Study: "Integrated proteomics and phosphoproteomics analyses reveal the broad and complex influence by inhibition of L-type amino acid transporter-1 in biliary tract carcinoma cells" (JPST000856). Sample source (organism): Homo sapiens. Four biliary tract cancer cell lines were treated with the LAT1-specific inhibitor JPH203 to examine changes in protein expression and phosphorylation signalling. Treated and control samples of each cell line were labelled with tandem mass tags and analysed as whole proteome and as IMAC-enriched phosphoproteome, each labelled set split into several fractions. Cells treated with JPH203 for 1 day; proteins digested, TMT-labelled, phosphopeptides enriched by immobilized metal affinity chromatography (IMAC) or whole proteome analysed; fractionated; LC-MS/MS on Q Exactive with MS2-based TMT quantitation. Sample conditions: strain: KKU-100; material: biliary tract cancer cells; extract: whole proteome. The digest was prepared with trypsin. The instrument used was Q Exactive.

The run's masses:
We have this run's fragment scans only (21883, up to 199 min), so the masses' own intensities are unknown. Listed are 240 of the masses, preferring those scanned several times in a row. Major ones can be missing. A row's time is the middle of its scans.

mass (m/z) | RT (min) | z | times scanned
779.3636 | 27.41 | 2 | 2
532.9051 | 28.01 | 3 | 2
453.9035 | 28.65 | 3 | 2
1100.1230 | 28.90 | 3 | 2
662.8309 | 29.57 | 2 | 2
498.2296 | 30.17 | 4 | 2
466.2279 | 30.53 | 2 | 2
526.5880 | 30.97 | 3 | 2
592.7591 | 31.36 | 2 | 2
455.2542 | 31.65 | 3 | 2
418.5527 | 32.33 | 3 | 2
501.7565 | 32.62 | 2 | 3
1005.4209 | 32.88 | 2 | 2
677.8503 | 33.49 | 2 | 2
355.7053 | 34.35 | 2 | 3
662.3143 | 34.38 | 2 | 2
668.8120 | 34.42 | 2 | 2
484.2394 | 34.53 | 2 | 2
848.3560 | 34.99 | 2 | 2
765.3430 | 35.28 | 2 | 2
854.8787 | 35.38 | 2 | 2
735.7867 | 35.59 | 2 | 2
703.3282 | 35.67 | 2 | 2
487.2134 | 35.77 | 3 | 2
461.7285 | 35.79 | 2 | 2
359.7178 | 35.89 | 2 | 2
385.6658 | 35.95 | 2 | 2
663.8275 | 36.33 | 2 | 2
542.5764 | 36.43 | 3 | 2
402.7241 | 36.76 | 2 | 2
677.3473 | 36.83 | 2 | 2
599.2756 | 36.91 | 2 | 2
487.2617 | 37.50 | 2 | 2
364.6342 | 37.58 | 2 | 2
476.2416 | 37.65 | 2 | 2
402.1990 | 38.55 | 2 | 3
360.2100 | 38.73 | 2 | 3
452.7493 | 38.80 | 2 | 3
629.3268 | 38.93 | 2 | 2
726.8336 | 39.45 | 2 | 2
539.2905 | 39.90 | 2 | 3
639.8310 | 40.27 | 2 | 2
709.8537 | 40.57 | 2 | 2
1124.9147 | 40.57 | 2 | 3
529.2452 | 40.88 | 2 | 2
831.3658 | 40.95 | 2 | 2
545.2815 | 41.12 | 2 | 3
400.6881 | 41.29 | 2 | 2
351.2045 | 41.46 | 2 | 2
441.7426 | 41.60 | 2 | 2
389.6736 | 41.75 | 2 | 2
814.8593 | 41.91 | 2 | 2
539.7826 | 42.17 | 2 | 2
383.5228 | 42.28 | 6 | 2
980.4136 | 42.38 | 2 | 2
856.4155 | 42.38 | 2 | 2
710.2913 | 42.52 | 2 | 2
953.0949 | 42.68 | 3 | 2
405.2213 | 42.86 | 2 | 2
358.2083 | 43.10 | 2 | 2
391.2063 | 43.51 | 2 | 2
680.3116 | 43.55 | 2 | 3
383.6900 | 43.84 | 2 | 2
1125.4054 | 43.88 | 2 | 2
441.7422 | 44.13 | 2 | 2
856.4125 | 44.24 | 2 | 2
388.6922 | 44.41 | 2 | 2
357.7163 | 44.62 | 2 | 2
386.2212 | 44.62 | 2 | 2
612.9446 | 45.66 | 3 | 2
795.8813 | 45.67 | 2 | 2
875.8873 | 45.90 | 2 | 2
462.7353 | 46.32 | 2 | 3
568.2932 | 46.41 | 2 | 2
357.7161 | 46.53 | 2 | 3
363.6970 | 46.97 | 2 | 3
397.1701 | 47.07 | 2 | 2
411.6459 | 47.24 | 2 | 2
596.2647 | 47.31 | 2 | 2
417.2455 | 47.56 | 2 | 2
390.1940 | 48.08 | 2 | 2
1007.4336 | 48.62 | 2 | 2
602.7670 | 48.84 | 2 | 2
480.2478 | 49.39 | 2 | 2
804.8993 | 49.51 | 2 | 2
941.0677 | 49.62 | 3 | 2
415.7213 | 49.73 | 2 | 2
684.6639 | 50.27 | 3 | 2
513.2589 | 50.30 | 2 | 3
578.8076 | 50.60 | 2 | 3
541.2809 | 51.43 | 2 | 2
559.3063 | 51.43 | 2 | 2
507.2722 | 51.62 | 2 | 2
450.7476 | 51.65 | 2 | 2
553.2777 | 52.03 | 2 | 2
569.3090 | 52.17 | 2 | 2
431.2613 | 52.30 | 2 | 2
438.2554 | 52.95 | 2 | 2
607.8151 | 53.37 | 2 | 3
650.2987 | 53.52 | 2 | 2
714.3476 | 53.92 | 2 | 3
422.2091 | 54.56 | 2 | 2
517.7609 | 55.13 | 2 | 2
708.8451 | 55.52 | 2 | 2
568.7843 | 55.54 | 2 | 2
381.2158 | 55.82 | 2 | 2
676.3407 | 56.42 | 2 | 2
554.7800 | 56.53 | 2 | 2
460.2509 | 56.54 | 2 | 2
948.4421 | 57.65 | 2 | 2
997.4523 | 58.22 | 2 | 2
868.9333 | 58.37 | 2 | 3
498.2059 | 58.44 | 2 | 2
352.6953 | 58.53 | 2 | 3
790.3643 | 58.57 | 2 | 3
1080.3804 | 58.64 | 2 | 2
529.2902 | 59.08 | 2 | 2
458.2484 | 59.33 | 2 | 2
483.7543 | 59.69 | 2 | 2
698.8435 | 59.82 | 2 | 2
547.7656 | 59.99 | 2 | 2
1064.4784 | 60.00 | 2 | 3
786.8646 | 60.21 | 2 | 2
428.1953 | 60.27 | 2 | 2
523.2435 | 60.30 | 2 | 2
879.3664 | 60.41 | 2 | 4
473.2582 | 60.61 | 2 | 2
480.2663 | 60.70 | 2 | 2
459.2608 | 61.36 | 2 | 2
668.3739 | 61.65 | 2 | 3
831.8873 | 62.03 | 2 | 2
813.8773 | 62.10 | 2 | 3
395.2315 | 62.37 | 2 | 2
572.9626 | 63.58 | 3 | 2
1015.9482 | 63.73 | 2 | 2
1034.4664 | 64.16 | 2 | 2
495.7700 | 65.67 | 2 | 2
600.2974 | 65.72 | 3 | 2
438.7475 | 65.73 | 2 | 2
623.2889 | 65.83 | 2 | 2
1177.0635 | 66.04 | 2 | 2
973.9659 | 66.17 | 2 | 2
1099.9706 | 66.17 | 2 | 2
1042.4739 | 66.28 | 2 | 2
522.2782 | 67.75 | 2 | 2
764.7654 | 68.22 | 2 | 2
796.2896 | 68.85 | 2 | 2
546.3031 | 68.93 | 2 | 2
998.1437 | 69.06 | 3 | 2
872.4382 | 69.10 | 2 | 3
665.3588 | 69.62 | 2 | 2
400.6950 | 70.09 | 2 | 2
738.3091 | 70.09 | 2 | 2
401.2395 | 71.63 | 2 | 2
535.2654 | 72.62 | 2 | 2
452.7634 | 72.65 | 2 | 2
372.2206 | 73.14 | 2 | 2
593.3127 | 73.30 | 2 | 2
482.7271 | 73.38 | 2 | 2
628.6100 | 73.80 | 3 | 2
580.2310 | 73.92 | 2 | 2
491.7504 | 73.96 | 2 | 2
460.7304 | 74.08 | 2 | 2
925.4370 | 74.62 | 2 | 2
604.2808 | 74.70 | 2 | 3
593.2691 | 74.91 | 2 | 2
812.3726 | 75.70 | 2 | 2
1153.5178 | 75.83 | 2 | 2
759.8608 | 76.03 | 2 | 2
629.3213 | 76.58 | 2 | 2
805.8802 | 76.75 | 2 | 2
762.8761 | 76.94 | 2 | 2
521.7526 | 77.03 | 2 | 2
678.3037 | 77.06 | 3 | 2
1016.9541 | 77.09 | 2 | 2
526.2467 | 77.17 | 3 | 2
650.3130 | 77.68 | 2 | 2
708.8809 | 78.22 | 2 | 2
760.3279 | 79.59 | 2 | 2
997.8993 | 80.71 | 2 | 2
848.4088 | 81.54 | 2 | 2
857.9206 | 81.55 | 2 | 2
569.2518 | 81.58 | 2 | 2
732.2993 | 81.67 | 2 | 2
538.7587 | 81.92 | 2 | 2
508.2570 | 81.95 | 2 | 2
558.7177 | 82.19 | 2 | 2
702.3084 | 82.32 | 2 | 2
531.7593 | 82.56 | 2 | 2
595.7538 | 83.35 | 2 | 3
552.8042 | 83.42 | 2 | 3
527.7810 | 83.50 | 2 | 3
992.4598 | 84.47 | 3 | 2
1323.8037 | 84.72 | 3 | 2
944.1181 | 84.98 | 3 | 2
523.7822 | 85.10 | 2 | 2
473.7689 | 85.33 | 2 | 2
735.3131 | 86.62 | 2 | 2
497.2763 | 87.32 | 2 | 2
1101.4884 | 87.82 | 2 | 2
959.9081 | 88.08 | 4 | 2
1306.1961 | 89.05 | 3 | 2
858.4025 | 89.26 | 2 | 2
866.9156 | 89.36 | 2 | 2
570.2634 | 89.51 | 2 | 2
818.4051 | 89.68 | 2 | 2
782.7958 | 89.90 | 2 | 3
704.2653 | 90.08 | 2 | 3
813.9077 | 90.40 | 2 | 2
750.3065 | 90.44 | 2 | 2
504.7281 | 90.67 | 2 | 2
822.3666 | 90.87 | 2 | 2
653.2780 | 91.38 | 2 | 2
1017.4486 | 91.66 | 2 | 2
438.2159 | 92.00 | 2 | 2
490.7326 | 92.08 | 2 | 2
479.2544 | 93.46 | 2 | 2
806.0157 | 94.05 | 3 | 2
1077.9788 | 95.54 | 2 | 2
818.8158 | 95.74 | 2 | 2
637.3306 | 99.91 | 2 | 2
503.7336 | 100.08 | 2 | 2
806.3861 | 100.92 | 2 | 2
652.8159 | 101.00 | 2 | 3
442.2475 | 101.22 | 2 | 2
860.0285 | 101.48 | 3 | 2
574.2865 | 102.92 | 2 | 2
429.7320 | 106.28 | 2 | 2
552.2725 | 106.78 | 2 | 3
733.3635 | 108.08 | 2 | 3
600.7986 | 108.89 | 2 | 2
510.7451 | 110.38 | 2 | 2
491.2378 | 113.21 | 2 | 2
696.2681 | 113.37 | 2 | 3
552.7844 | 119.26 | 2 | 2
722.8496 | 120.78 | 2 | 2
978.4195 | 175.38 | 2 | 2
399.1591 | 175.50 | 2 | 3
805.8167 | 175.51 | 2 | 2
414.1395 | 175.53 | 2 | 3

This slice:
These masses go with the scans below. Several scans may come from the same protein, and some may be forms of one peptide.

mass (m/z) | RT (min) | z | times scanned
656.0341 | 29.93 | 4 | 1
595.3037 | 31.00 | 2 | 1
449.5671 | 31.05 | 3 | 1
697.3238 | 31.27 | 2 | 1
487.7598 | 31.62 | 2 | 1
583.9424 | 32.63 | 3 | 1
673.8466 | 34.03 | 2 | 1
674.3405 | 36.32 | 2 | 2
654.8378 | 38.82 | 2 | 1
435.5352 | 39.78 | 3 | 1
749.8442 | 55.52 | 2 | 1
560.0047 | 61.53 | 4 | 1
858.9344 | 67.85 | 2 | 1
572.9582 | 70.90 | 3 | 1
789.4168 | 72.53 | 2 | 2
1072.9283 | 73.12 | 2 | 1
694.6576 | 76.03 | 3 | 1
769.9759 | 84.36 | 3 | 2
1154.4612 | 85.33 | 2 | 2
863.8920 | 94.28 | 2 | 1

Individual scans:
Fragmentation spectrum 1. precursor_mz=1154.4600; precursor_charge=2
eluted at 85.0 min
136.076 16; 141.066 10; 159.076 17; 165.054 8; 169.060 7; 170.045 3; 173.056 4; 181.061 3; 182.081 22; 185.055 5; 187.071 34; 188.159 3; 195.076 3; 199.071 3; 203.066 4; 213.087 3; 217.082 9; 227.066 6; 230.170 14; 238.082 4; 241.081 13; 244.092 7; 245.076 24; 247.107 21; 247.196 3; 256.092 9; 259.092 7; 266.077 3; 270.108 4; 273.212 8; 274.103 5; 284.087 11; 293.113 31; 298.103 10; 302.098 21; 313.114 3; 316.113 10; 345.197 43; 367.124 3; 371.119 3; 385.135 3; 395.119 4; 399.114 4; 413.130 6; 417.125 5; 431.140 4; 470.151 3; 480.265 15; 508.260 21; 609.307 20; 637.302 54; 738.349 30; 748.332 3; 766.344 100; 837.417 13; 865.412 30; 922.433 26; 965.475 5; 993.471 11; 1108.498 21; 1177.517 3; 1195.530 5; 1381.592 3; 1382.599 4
Peptide call: (tmt)-DYEEVGADSADGEDEGEEY (prob. 99%)
Protein: Tubulin alpha-1C chain (TUBA1C, Q9BQE3)
Explained peaks: y1 at 182.08; b1 at 345.20; b2 at 508.26; b3 at 637.30; b4 at 766.34; b5 at 865.41; b6 at 922.43; b7 at 993.47; b8 at 1108.50; b9 at 1195.53; b11 at 1381.59; y2-18 at 293.11; b4-18 at 748.33; b9-18 at 1177.52; a2 at 480.27; a3 at 609.31; a4 at 738.35; a5 at 837.42; a7 at 965.48; int SA-18 at 141.07; int SA at 159.08; int DG at 173.06; int DS-18 at 185.06; int AD at 187.07; int DS at 203.07; int ED-28 at 217.08; int ED-18 at 227.07; int EE-18 at 241.08; int GAD at 244.09; int ED at 245.08; int ADS-18 at 256.09; int EE at 259.09; int ADS at 274.10; int DGE-18 at 284.09; int EGE-18 at 298.10; int DGE at 302.10; int EGE at 316.11; int DGED at 417.13; int GEDE at 431.14; immonium Y at 136.08; cleaved tag at 230.17; b11 isotope at 1382.60

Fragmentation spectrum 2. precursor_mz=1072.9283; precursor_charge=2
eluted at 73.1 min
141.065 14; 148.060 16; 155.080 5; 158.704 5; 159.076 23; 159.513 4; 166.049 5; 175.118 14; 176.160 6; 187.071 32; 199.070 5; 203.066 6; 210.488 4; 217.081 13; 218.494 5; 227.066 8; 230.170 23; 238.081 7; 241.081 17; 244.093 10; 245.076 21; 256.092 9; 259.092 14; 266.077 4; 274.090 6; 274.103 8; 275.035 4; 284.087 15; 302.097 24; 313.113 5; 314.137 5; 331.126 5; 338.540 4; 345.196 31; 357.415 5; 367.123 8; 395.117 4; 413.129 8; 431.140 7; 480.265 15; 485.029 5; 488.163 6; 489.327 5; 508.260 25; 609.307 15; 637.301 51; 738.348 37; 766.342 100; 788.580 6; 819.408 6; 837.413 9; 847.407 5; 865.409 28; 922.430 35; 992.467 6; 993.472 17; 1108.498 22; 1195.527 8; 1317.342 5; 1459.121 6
Relative to scan 1, the neutral mass is about 163.06 Da lighter. The peaks in common include that scan's b2, b3, b4, b5, b6, b7, b8 and b9.
Peptide call: (tmt)-DYEEVGADSADGEDEGEE (prob. 99%)
Protein: Tubulin alpha-1C chain (TUBA1C, Q9BQE3)
Explained peaks: y1 at 148.06; b1 at 345.20; b2 at 508.26; b3 at 637.30; b4 at 766.34; b5 at 865.41; b6 at 922.43; b7 at 993.47; b8 at 1108.50; b9 at 1195.53; y2-18 at 259.09; b5-18 at 847.41; a2 at 480.27; a3 at 609.31; a4 at 738.35; a5 at 837.41; int SA-18 at 141.07; int SA at 159.08; int AD at 187.07; int DS at 203.07; int ED-28 at 217.08; int ED-18 at 227.07; int GAD at 244.09; int ED at 245.08; int ADS-18 at 256.09; int ADS at 274.10; int DGE-18 at 284.09; int DGE at 302.10; int GADS at 331.13; int GEDE at 431.14; cleaved tag at 230.17

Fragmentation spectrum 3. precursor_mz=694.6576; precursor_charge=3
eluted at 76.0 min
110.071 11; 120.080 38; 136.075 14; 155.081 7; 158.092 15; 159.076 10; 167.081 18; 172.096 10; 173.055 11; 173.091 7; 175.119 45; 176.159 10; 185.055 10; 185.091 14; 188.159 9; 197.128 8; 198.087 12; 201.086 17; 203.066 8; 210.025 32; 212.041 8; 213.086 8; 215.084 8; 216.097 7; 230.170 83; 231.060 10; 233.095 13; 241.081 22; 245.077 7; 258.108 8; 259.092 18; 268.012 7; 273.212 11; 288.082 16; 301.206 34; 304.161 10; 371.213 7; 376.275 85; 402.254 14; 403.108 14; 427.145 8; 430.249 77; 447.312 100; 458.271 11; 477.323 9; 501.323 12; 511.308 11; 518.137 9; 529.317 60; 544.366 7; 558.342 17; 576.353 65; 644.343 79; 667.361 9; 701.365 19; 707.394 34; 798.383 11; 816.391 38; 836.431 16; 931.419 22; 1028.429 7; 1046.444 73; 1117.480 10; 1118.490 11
Peptide call: (tmt)-AEVDGDDDAEEMEAK(tmt) (prob. 99%)
Protein: Eukaryotic translation initiation factor 2 subunit 1 (EIF2S1, P05198)
Explained peaks: y1 at 376.28; y2 at 447.31; y3 at 576.35; y4 at 707.39; y5 at 836.43; b1 at 301.21; b2 at 430.25; b3 at 529.32; b4 at 644.34; b5 at 701.37; b6 at 816.39; b7 at 931.42; b8 at 1046.44; b9 at 1117.48; y3-18 at 558.34; b3-18 at 511.31; b6-18 at 798.38; b8-18 at 1028.43; a1 at 273.21; a2 at 402.25; a3 at 501.32; int DG at 173.06; int AE-28 at 173.09; int AE at 201.09; int DD-28 at 203.07; int DD at 231.06; int EE-18 at 241.08; int EE at 259.09; int DGD at 288.08; int DGDD at 403.11; cleaved tag at 230.17; b9 isotope at 1118.49

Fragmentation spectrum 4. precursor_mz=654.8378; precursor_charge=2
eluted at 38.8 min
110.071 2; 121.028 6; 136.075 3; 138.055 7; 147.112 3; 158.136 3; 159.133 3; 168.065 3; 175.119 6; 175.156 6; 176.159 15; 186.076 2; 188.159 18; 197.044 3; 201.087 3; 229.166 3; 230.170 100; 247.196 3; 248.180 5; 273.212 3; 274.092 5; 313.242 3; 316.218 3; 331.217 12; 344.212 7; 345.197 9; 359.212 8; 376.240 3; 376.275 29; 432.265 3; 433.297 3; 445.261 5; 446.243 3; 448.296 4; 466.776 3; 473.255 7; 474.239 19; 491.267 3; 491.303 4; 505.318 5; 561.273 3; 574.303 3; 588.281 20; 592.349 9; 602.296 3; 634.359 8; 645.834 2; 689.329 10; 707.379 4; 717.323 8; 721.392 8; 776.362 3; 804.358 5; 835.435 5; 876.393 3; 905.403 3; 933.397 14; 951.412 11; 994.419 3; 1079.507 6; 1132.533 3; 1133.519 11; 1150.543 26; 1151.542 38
Peptide call: (tmt)-EDQSEDK(tmt) (prob. 98%)
Protein: Transforming growth factor beta-1-induced transcript 1 protein (TGFB1I1, O43294)
Explained peaks: y1 at 376.28; y2 at 491.30; y4 at 707.38; y5 at 835.44; b1 at 359.21; b2 at 474.24; b3 at 602.30; b4 at 689.33; b6 at 933.40; a1 at 331.22; a2 at 446.24; a3 at 574.30; a6 at 905.40; precursor-18(2+) at 645.83; cleaved tag at 230.17

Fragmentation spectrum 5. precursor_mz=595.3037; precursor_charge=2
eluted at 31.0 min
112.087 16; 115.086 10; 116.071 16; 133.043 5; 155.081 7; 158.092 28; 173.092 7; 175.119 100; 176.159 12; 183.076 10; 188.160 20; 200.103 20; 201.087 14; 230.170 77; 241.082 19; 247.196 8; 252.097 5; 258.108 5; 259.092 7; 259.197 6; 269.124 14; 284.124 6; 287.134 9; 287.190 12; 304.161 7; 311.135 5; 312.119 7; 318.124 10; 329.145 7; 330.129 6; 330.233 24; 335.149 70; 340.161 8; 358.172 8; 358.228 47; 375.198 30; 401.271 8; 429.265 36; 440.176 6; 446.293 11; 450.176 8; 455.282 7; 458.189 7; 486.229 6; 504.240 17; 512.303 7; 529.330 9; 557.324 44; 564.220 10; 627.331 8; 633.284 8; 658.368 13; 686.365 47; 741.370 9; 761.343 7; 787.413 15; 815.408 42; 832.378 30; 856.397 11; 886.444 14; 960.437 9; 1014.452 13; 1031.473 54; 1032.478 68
Peptide call: (tmt)-QAQEEAER (prob. 99%)
Protein: Plectin (PLEC, Q15149)
Explained peaks: y1 at 175.12; y2 at 304.16; y3 at 375.20; y4 at 504.24; y5 at 633.28; y6 at 761.34; y7 at 832.38; b1 at 358.23; b2 at 429.27; b3 at 557.32; b4 at 686.37; b5 at 815.41; b6 at 886.44; y1-17 at 158.09; y2-17 at 287.13; y3-17 at 358.17; y4-18 at 486.23; a1 at 330.23; a2 at 401.27; a3 at 529.33; a4 at 658.37; a5 at 787.41; int EA-28 at 173.09; int EA-18 at 183.08; int AQ at 200.10; int EA at 201.09; int EE-18 at 241.08; int QE at 258.11; int EE at 259.09; int AQE-18 at 311.14; int EEA-18 at 312.12; int AQE at 329.15; int EEA at 330.13; int AQEE at 458.19; immonium R-17 at 112.09; cleaved tag at 230.17

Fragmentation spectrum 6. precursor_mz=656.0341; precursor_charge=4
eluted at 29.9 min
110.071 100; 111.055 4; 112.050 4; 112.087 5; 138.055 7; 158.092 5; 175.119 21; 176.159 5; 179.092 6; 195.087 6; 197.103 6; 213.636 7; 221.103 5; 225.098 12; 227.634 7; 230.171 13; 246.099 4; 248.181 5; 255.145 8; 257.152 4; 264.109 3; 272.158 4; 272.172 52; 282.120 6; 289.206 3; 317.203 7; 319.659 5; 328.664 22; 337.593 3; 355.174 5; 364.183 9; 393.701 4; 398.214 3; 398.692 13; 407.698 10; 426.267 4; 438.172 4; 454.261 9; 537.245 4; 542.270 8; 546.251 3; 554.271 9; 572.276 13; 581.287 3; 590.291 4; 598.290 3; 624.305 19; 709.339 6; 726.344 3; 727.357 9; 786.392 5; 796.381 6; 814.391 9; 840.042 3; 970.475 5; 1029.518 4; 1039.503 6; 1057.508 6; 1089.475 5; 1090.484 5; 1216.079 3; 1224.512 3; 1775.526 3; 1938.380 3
Peptide call: (tmt)-SHSDASVGSHSSTESEHGSSS(ph)PR (prob. 80%) or (tmt)-SHSDASVGSHSSTESEHGS(ph)SSPR (prob. 5%)
Protein: Dynamin-binding protein (DNMBP, Q6XZF7)
Explained peaks, assuming the first: y1 at 175.12; y2 at 272.17; b1 at 317.20; b2 at 454.26; b2(2+) at 227.63; b4(2+) at 328.66; b5 at 727.36; b5(2+) at 364.18; b6 at 814.39; b6(2+) at 407.70; b8 at 970.48; b9 at 1057.51; y1-17 at 158.09; y2-17 at 255.15; y6-98 at 572.28; b4-18(2+) at 319.66; b5-18(2+) at 355.17; b6-18 at 796.38; b6-18(2+) at 398.69; b9-18 at 1039.50; b13-18(2+) at 726.34; a1 at 289.21; a2 at 426.27; a6 at 786.39; a9 at 1029.52; int HG at 195.09; int HS-28 at 197.10; int HS at 225.10; int GSH-18 at 264.11; int GSH at 282.12; immonium H at 110.07; immonium R-17 at 112.09; cleaved tag at 230.17

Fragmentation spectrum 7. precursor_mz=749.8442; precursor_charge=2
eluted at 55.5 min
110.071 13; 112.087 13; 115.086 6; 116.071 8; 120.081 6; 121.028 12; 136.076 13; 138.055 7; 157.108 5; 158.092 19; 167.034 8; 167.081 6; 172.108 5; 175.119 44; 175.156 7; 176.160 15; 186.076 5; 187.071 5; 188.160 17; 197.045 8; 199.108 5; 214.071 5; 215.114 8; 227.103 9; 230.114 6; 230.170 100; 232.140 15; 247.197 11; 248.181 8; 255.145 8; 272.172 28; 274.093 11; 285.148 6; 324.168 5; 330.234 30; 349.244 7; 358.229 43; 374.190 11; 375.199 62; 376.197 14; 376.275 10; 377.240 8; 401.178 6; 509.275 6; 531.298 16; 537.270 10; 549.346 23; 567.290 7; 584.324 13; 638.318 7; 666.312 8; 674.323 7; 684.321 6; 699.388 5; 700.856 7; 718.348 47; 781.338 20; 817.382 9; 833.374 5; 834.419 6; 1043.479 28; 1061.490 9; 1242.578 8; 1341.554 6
Peptide call: (tmt)-FC(cam)EN(deam)TQAGEGR (prob. 99%)
Protein: Golgi apparatus protein 1 (GLG1, Q92896)
Explained peaks: y1 at 175.12; y2 at 232.14; y7 at 718.35; y8 at 833.37; b1 at 377.24; b2 at 537.27; b3 at 666.31; b4 at 781.34; y1-18 at 157.11; y1-17 at 158.09; y2-17 at 215.11; y4-17 at 401.18; a1 at 349.24; a2 at 509.28; a3 at 638.32; immonium R-17 at 112.09; immonium F at 120.08; cleaved tag at 230.17

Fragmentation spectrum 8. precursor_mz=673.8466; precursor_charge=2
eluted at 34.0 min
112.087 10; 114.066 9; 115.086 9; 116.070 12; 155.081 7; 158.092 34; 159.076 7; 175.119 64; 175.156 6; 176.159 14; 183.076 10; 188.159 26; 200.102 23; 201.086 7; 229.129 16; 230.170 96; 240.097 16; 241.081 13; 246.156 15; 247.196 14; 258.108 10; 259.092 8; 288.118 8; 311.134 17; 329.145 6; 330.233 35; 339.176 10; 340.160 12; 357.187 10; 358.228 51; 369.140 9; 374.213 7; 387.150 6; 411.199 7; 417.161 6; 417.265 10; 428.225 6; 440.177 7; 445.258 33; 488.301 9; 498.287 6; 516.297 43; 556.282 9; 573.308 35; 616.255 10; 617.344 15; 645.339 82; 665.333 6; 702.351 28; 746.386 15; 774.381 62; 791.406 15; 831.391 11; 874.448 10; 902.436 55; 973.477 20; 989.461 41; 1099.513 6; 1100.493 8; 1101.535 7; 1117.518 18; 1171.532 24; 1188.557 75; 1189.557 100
Peptide call: (tmt)-QSAEEQAQAR (prob. 99%)
Protein: Plectin (PLEC, Q15149)
Explained peaks: y1 at 175.12; y2 at 246.16; y3 at 374.21; y5 at 573.31; y6 at 702.35; y7 at 831.39; y9 at 989.46; b1 at 358.23; b2 at 445.26; b3 at 516.30; b4 at 645.34; b5 at 774.38; b6 at 902.44; b7 at 973.48; b8 at 1101.54; y1-17 at 158.09; y2-17 at 229.13; y3-17 at 357.19; y4-17 at 428.23; y5-17 at 556.28; b3-18 at 498.29; a1 at 330.23; a2 at 417.27; a3 at 488.30; a4 at 617.34; a5 at 746.39; a6 at 874.45; precursor-17(2+) at 665.33; int SA at 159.08; int AE-18 at 183.08; int QA at 200.10; int AE at 201.09; int EQ-18 at 240.10; int EE-18 at 241.08; int EQ at 258.11; int EE at 259.09; int SAE at 288.12; int EQA-18 at 311.13; int EQA at 329.15; int EEQ-18 at 369.14; int EEQ at 387.15; int SAEE at 417.16; immonium R-17 at 112.09; cleaved tag at 230.17

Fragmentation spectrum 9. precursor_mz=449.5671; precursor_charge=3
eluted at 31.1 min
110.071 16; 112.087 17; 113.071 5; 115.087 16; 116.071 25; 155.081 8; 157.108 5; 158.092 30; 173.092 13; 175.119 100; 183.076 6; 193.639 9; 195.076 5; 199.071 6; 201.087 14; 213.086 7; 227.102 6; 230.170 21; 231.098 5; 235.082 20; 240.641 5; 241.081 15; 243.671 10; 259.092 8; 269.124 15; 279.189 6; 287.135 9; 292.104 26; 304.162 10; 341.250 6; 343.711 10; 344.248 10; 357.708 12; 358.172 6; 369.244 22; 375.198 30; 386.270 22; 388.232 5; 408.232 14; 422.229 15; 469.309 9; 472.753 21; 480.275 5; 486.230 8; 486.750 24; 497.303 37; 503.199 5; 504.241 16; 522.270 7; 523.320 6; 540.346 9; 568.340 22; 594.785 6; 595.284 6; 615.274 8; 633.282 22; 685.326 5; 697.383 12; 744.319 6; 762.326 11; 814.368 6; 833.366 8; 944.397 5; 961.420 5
Compared with scan 5, this peptide measures about 157.09 Da heavier. The peaks in common include scan 5's y1, y2, y3, y4 and y5.
Peptide call: (tmt)-RQAQ(deam)EEAER (prob. 98%)
Protein: Plectin (PLEC, Q15149)
Explained peaks: y1 at 175.12; y2 at 304.16; y3 at 375.20; y4 at 504.24; y5 at 633.28; y6 at 762.33; y7 at 833.37; y8 at 961.42; b1 at 386.27; b1(2+) at 193.64; b4(2+) at 357.71; b5(2+) at 422.23; b6(2+) at 486.75; b7(2+) at 522.27; y1-18 at 157.11; y1-17 at 158.09; y2-17 at 287.14; y3-17 at 358.17; y4-18 at 486.23; y5-18 at 615.27; y6-18 at 744.32; y8-17 at 944.40; b2-17 at 497.30; b3-17 at 568.34; b4-17 at 697.38; int AQ(deam)-28 at 173.09; int AQ(deam) at 201.09; int Q(deam)E-28 at 231.10; int Q(deam)E-18 at 241.08; int Q(deam)E at 259.09; immonium R-17 at 112.09; cleaved tag at 230.17

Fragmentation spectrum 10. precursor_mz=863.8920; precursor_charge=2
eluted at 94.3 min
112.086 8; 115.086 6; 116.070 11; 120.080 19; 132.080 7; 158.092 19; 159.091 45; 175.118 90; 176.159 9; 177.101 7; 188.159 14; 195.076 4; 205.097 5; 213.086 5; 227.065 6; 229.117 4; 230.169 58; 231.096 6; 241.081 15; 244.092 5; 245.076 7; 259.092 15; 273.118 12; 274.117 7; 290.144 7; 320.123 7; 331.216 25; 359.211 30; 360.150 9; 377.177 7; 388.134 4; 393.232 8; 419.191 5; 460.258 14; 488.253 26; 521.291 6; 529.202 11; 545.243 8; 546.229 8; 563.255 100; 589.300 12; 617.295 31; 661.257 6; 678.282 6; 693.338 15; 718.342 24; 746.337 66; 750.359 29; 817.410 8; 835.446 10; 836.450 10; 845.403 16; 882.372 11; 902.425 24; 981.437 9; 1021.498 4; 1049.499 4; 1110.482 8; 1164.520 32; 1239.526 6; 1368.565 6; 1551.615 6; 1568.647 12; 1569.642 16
Peptide call: (tmt)-EEEEVGFDWSDR (prob. 99%)
Protein: Plectin (PLEC, Q15149)
Explained peaks: y1 at 175.12; y2 at 290.14; y3 at 377.18; y4 at 563.26; y5 at 678.28; y7 at 882.37; y8 at 981.44; y9 at 1110.48; y10 at 1239.53; y11 at 1368.57; b1 at 359.21; b2 at 488.25; b3 at 617.30; b4 at 746.34; b5 at 845.40; b6 at 902.43; b7 at 1049.50; b8 at 1164.52; y1-17 at 158.09; y2-17 at 273.12; y3-17 at 360.15; y4-18 at 545.24; y4-17 at 546.23; y5-17 at 661.26; a1 at 331.22; a2 at 460.26; a3 at 589.30; a4 at 718.34; a5 at 817.41; a7 at 1021.50; int GF-28 at 177.10; int GF at 205.10; int EV at 229.12; int EE-28 at 231.10; int EE-18 at 241.08; int EE at 259.09; int WS at 274.12; int GFD at 320.12; int EEE at 388.13; int VGFD at 419.19; immonium R-17 at 112.09; immonium F at 120.08; immonium W at 159.09; cleaved tag at 230.17

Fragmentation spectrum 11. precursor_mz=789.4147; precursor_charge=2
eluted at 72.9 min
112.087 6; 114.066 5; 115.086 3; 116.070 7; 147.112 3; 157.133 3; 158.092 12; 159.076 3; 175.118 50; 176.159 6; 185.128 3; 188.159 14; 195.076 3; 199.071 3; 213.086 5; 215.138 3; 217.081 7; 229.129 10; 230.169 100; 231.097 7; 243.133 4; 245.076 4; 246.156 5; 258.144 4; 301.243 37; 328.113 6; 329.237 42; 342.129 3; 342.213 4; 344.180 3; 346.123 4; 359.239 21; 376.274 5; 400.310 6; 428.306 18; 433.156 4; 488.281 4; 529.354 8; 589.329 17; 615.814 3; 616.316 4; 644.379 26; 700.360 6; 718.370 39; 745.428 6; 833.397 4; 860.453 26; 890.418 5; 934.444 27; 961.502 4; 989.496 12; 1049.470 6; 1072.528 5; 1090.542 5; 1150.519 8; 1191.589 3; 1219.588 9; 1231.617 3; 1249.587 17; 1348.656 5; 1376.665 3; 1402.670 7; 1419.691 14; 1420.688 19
Peptide call: (tmt)-VVTDTDETELAR (prob. 99%)
Protein: Eukaryotic translation initiation factor 2 subunit 1 (EIF2S1, P05198)
Explained peaks: y1 at 175.12; y2 at 246.16; y3 at 359.24; y4 at 488.28; y5 at 589.33; y6 at 718.37; y7 at 833.40; y8 at 934.44; y9 at 1049.47; y10 at 1150.52; y11 at 1249.59; b1 at 329.24; b2 at 428.31; b3 at 529.35; b4 at 644.38; b5 at 745.43; b6 at 860.45; b7 at 989.50; b8 at 1090.54; b9 at 1219.59; y1-17 at 158.09; y2-17 at 229.13; y3-17 at 342.21; y6-18 at 700.36; b8-18 at 1072.53; a1 at 301.24; a2 at 400.31; a7 at 961.50; a9 at 1191.59; int LA-28 at 157.13; int LA at 185.13; int TD-18 at 199.07; int ET-18 at 213.09; int EL-28 at 215.14; int TD at 217.08; int ET at 231.10; int EL at 243.13; int DE at 245.08; int TDE-18 at 328.11; int TEL at 344.18; int TDE at 346.12; int TDTD at 433.16; immonium R-17 at 112.09; cleaved tag at 230.17

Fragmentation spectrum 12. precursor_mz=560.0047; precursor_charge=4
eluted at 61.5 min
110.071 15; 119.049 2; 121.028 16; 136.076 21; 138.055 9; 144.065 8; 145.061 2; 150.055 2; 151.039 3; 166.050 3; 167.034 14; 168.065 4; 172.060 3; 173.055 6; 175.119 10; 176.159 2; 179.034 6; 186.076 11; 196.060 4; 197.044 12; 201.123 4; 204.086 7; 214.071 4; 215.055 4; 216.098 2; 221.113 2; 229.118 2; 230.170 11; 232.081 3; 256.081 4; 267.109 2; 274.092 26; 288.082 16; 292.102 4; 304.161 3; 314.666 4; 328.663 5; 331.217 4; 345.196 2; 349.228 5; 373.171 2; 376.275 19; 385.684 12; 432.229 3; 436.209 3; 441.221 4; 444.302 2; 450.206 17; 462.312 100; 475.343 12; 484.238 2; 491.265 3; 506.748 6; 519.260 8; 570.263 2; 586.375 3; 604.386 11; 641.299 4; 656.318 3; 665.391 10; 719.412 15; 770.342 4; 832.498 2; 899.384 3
Peptide call: (tmt)-DSSHNELYYEEAEHER (prob. 99%)
Protein: Vang-like protein 1 (VANGL1, Q8TAA9)
Explained peaks: y1 at 175.12; y2 at 304.16; y3 at 441.22; y3(2+) at 221.11; y4 at 570.26; y5 at 641.30; y6 at 770.34; y7 at 899.38; b1 at 345.20; b2 at 432.23; b3 at 519.26; b4 at 656.32; b4(2+) at 328.66; b5(2+) at 385.68; b6(2+) at 450.21; b7(2+) at 506.75; a3 at 491.27; immonium H at 110.07; immonium Y at 136.08; cleaved tag at 230.17

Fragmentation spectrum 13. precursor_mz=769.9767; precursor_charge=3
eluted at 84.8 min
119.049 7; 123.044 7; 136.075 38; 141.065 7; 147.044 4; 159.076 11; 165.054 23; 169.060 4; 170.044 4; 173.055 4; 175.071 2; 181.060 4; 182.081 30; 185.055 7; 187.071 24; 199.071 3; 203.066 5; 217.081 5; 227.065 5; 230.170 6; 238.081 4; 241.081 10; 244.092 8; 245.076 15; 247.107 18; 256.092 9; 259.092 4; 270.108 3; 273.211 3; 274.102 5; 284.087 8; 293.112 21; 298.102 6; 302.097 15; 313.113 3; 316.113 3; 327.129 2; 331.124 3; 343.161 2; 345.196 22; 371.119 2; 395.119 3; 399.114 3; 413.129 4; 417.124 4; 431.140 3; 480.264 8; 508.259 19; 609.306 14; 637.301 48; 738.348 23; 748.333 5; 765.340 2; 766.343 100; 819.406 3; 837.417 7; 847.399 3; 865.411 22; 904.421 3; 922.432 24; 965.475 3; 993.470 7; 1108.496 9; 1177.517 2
Same neutral mass as scan 1, in a different charge state and at about the same time. Recurring here: scan 1's b2, b3, b4, b5, b6, b7, b8 and y1.
Peptide call: (tmt)-DYEEVGADSADGEDEGEEY (prob. 99%)
Protein: Tubulin alpha-1C chain (TUBA1C, Q9BQE3)
Explained peaks: y1 at 182.08; b1 at 345.20; b2 at 508.26; b3 at 637.30; b4 at 766.34; b5 at 865.41; b6 at 922.43; b7 at 993.47; b8 at 1108.50; y2-18 at 293.11; b4-18 at 748.33; b5-18 at 847.40; b6-18 at 904.42; b9-18 at 1177.52; a2 at 480.26; a3 at 609.31; a4 at 738.35; a5 at 837.42; a7 at 965.48; int SA-18 at 141.07; int SA at 159.08; int DG at 173.06; int DS-28 at 175.07; int DS-18 at 185.06; int AD at 187.07; int DS at 203.07; int ED-28 at 217.08; int ED-18 at 227.07; int EE-18 at 241.08; int GAD at 244.09; int ED at 245.08; int ADS-18 at 256.09; int EE at 259.09; int ADS at 274.10; int DGE-18 at 284.09; int EGE-18 at 298.10; int DGE at 302.10; int EGE at 316.11; int GADS at 331.12; int VGAD at 343.16; int DGED at 417.12; int GEDE at 431.14; immonium Y at 136.08; cleaved tag at 230.17

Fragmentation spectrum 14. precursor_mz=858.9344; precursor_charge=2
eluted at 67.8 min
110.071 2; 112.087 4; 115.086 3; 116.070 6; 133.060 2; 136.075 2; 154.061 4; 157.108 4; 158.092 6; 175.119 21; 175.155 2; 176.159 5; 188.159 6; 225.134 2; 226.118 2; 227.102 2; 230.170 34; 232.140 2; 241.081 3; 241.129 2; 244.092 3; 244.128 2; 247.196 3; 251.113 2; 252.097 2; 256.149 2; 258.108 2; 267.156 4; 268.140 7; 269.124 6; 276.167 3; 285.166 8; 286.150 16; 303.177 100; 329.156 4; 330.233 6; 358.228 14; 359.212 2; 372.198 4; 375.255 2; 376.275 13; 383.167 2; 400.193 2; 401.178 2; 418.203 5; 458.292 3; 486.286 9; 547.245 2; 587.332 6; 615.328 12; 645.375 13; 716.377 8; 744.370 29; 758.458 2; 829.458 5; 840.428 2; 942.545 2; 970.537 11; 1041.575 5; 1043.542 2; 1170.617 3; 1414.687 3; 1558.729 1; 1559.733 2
Peptide call: (tmt)-QQEELLAEEN(deam)QR (prob. 99%)
Protein: Plectin (PLEC, Q15149)
Explained peaks: y1 at 175.12; y2 at 303.18; y3 at 418.20; y4 at 547.25; b1 at 358.23; b2 at 486.29; b3 at 615.33; b4 at 744.37; b6 at 970.54; b7 at 1041.58; b8 at 1170.62; b10 at 1414.69; y1-18 at 157.11; y1-17 at 158.09; y2-18 at 285.17; y2-17 at 286.15; y3-18 at 400.19; y3-17 at 401.18; b5-17 at 840.43; a1 at 330.23; a2 at 458.29; a3 at 587.33; a4 at 716.38; a6 at 942.55; int N(deam)Q at 244.09; int QE at 258.11; immonium R-17 at 112.09; cleaved tag at 230.17

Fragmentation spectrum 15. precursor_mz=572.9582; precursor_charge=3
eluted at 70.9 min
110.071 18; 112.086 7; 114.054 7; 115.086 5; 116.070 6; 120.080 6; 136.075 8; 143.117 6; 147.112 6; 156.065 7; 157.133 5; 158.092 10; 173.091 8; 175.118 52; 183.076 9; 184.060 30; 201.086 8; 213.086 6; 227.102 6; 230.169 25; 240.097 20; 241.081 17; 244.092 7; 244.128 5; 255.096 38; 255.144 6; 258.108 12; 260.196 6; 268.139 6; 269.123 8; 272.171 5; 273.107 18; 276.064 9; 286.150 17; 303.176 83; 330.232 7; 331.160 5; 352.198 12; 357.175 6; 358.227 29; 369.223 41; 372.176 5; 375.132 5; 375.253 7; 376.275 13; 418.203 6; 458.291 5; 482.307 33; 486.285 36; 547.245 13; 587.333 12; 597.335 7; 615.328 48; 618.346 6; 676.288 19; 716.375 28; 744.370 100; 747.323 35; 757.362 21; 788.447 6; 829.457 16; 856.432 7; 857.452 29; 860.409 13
Same neutral mass as scan 14, in a different charge state, but 3 min later. The peaks in common include that scan's b1, b2, b3, b4, y1, y2, y3 and y4.
Peptide call: (tmt)-QQEELLAEEN(deam)QR (prob. 99%)
Protein: Plectin (PLEC, Q15149)
Explained peaks: y1 at 175.12; y2 at 303.18; y3 at 418.20; y4 at 547.25; y5 at 676.29; y6 at 747.32; y7 at 860.41; b1 at 358.23; b2 at 486.29; b3 at 615.33; b4 at 744.37; b5 at 857.45; y1-17 at 158.09; y2-17 at 286.15; a1 at 330.23; a2 at 458.29; a3 at 587.33; a4 at 716.38; a5 at 829.46; int AE-28 at 173.09; int AE-18 at 183.08; int AE at 201.09; int QE-18 at 240.10; int N(deam)Q at 244.09; int QE at 258.11; int EEL at 372.18; immonium R-17 at 112.09; cleaved tag at 230.17

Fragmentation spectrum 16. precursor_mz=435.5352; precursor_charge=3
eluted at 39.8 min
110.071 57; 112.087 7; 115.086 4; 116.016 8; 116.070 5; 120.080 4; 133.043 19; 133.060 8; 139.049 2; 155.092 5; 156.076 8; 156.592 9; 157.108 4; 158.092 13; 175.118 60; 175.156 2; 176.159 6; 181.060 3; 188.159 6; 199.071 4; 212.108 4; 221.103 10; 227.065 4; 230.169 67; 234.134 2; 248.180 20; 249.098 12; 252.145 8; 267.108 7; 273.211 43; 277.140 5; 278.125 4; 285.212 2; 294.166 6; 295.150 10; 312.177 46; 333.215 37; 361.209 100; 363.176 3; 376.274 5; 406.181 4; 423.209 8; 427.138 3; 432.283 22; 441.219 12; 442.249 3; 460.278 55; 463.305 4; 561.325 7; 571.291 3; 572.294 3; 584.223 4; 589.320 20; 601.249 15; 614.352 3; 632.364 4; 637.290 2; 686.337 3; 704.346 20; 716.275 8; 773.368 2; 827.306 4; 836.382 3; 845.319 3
Peptide call: (tmt)-MVEDC(cam)EHR (prob. 99%)
Protein: Golgi apparatus protein 1 (GLG1, Q92896)
Explained peaks: y1 at 175.12; y2 at 312.18; y2(2+) at 156.59; y3 at 441.22; y4 at 601.25; y5 at 716.28; y6 at 845.32; b1 at 361.21; b2 at 460.28; b3 at 589.32; b4 at 704.35; y1-18 at 157.11; y1-17 at 158.09; y2-18 at 294.17; y2-17 at 295.15; y3-18 at 423.21; y3-18(2+) at 212.11; y4-17 at 584.22; y6-18 at 827.31; b4-18 at 686.34; a1 at 333.22; a2 at 432.28; a3 at 561.33; int EH-18 at 249.10; int EH at 267.11; int C(cam)EH at 427.14; immonium H at 110.07; immonium R-17 at 112.09; immonium C(cam) at 133.04; cleaved tag at 230.17

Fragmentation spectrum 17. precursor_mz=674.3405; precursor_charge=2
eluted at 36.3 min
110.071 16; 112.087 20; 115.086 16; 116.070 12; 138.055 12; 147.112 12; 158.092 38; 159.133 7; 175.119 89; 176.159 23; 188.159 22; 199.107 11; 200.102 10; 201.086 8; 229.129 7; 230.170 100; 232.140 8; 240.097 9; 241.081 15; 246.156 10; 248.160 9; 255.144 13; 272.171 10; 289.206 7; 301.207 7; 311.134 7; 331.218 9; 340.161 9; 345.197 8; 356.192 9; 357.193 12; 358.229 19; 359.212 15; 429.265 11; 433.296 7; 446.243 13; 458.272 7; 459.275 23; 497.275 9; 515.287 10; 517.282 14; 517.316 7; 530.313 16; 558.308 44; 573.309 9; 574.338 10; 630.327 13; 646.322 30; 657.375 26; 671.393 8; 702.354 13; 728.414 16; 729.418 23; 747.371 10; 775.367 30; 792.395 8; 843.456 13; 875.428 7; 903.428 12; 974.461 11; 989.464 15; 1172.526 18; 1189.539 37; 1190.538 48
Against scan 8, the neutral mass is about 0.99 Da heavier. Recurring here: scan 8's y1, y2, y5, y6 and y9. Shifted by that mass: scan 8's b1 to 359.21, b2 to 446.24, b3 to 517.28, b4 to 646.32, b5 to 775.37.
Peptide call: (tmt)-Q(deam)SAEEQAQAR (prob. 99%)
Protein: Plectin (PLEC, Q15149)
Explained peaks: y1 at 175.12; y2 at 246.16; y5 at 573.31; y6 at 702.35; y9 at 989.46; b1 at 359.21; b2 at 446.24; b3 at 517.28; b4 at 646.32; b5 at 775.37; b6 at 903.43; b7 at 974.46; y1-17 at 158.09; y2-17 at 229.13; a1 at 331.22; a5 at 747.37; a6 at 875.43; immonium R-17 at 112.09; cleaved tag at 230.17

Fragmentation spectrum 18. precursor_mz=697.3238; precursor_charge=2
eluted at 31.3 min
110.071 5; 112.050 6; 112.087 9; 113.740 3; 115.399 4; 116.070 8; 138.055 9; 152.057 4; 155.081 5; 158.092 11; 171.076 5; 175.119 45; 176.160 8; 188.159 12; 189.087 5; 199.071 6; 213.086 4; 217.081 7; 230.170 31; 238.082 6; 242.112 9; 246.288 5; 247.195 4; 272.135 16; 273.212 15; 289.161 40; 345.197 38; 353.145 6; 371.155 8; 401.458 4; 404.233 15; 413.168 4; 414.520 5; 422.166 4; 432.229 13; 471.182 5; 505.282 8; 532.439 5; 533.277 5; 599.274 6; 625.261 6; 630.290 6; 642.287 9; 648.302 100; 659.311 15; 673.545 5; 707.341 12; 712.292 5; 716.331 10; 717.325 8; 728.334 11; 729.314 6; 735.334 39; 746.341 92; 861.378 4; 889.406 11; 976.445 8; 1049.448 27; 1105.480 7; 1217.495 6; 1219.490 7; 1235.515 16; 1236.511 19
Peptide call: (tmt)-DSTDSPGSENR (prob. 99%)
Protein: E3 ubiquitin-protein ligase MYCBP2 (MYCBP2, O75592)
Explained peaks: y1 at 175.12; y2 at 289.16; y6 at 659.31; y7 at 746.34; y10 at 1049.45; b1 at 345.20; b2 at 432.23; b3 at 533.28; b4 at 648.30; b5 at 735.33; b7 at 889.41; b8 at 976.45; b9 at 1105.48; y1-17 at 158.09; y2-17 at 272.14; y6-17 at 642.29; y7-18 at 728.33; y7-17 at 729.31; b4-18 at 630.29; b5-18 at 717.33; a2 at 404.23; a3 at 505.28; a5 at 707.34; int PG at 155.08; int ST-18 at 171.08; int ST at 189.09; int TD-18 at 199.07; int TD at 217.08; int SPG at 242.11; int PGSE at 371.16; immonium R-17 at 112.09; cleaved tag at 230.17

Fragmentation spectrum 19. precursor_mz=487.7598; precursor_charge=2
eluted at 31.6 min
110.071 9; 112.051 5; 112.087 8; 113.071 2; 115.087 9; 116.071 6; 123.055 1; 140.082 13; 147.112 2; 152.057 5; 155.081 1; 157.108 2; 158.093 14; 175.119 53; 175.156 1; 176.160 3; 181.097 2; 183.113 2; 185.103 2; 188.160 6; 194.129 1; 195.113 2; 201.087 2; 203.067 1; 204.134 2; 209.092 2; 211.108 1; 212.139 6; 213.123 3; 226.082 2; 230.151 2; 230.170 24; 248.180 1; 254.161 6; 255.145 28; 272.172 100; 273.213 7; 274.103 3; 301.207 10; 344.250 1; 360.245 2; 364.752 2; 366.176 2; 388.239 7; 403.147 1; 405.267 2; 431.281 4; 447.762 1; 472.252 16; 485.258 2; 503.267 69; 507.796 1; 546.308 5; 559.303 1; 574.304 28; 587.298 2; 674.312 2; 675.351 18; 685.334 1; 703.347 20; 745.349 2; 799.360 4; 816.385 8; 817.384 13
Peptide call: (tmt)-ASDAEPR (prob. 99%)
Protein: TraB domain-containing protein (TRABD, Q9H4I3)
Explained peaks: y1 at 175.12; y2 at 272.17; y4 at 472.25; y6 at 674.31; b1 at 301.21; b2 at 388.24; b3 at 503.27; b4 at 574.30; b5 at 703.35; y1-18 at 157.11; y1-17 at 158.09; y2-18 at 254.16; y2-17 at 255.15; b3-18 at 485.26; b5-18 at 685.33; a1 at 273.21; a2 at 360.25; a4 at 546.31; a5 at 675.35; int AE at 201.09; int SD at 203.07; int SDA at 274.10; int SDAE at 403.15; immonium R-17 at 112.09; cleaved tag at 230.17

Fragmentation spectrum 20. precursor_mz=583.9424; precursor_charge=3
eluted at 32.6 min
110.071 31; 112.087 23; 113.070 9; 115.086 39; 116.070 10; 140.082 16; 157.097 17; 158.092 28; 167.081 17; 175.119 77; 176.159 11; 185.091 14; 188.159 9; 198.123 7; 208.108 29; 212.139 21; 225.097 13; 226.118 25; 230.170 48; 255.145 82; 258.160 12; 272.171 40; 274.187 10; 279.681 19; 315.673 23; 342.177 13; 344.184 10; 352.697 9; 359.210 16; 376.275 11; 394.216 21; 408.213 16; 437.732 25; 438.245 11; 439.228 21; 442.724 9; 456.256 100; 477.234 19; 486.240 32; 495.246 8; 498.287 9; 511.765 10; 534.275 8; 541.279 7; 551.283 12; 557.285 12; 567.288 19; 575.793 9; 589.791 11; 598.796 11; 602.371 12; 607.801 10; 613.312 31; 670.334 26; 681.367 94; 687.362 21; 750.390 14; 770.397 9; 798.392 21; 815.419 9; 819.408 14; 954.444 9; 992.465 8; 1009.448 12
Peptide call: (tmt)-ERDGQSS(ph)PQPSPR (prob. 75%) or (tmt)-ERDGQS(ph)SPQPSPR (prob. 25%)
Protein: F-actin-uncapping protein LRRC16A (CARMIL1, Q5VZK9)
Explained peaks, assuming the first: y1 at 175.12; y2 at 272.17; y4 at 456.26; y6 at 681.37; b1 at 359.21; b2(2+) at 258.16; b3(2+) at 315.67; b4 at 687.36; b4(2+) at 344.18; b5 at 815.42; b5(2+) at 408.21; y1-17 at 158.09; y2-17 at 255.15; y3-17 at 342.18; y4-18 at 438.25; y4-17 at 439.23; y5-17 at 567.29; y7-98 at 750.39; b2-17 at 498.29; b3-17 at 613.31; b4-17 at 670.33; b5-17 at 798.39; b6-18(2+) at 442.72; b7-98(2+) at 486.24; b9-98(2+) at 598.80; precursor-98(3+) at 551.28; int PS-28 at 157.10; int PS-18 at 167.08; int PS at 185.09; int PQ-28 at 198.12; int PQ at 226.12; immonium R-17 at 112.09; cleaved tag at 230.17

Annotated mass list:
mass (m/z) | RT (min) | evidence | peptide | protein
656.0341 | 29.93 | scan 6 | (tmt)-SHSDASVGSHSSTESEHGSSS(ph)PR (site uncertain) | DNMBP
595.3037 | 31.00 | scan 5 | (tmt)-QAQEEAER | PLEC
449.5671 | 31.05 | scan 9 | (tmt)-RQAQ(deam)EEAER | PLEC
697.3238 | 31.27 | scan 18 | (tmt)-DSTDSPGSENR | MYCBP2
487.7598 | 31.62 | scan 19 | (tmt)-ASDAEPR | TRABD
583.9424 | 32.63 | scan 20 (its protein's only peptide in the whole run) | (tmt)-ERDGQSS(ph)PQPSPR (site uncertain) | CARMIL1 (rests on one peptide)
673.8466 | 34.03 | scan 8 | (tmt)-QSAEEQAQAR | PLEC
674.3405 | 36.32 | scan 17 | (tmt)-Q(deam)SAEEQAQAR | PLEC
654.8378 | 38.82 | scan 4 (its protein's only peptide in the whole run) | (tmt)-EDQSEDK(tmt) | TGFB1I1 (rests on one peptide)
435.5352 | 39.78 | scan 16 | (tmt)-MVEDC(cam)EHR | GLG1
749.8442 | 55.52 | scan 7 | (tmt)-FC(cam)EN(deam)TQAGEGR | GLG1
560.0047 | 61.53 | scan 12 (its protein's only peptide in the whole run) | (tmt)-DSSHNELYYEEAEHER | VANGL1 (rests on one peptide)
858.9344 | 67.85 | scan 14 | (tmt)-QQEELLAEEN(deam)QR | PLEC
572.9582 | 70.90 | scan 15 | (tmt)-QQEELLAEEN(deam)QR | PLEC
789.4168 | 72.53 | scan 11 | (tmt)-VVTDTDETELAR | EIF2S1
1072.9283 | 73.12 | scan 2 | (tmt)-DYEEVGADSADGEDEGEE | TUBA1C
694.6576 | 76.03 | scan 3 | (tmt)-AEVDGDDDAEEMEAK(tmt) | EIF2S1
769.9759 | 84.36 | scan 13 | (tmt)-DYEEVGADSADGEDEGEEY | TUBA1C
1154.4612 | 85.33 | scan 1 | (tmt)-DYEEVGADSADGEDEGEEY | TUBA1C
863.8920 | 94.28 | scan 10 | (tmt)-EEEEVGFDWSDR | PLEC

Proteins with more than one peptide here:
- Scans 1, 2 and 13: 2 peptides of Tubulin alpha-1C chain (TUBA1C, Q9BQE3). These scans cover residues 431-449 of its 449 residues.
- Scans 3 and 11: 2 peptides of Eukaryotic translation initiation factor 2 subunit 1 (EIF2S1, P05198). These scans cover residues 277-288 and 298-312 of its 315 residues.
- Scans 5, 8, 9, 10, 14, 15 and 17: 5 peptides of Plectin (PLEC, Q15149). These scans cover residues 773-784, 1627-1635, 2256-2265 and 2719-2730 of its 4684 residues.
- Scans 7 and 16: 2 peptides of Golgi apparatus protein 1 (GLG1, Q92896). These scans cover residues 323-333 and 538-545 of its 1179 residues.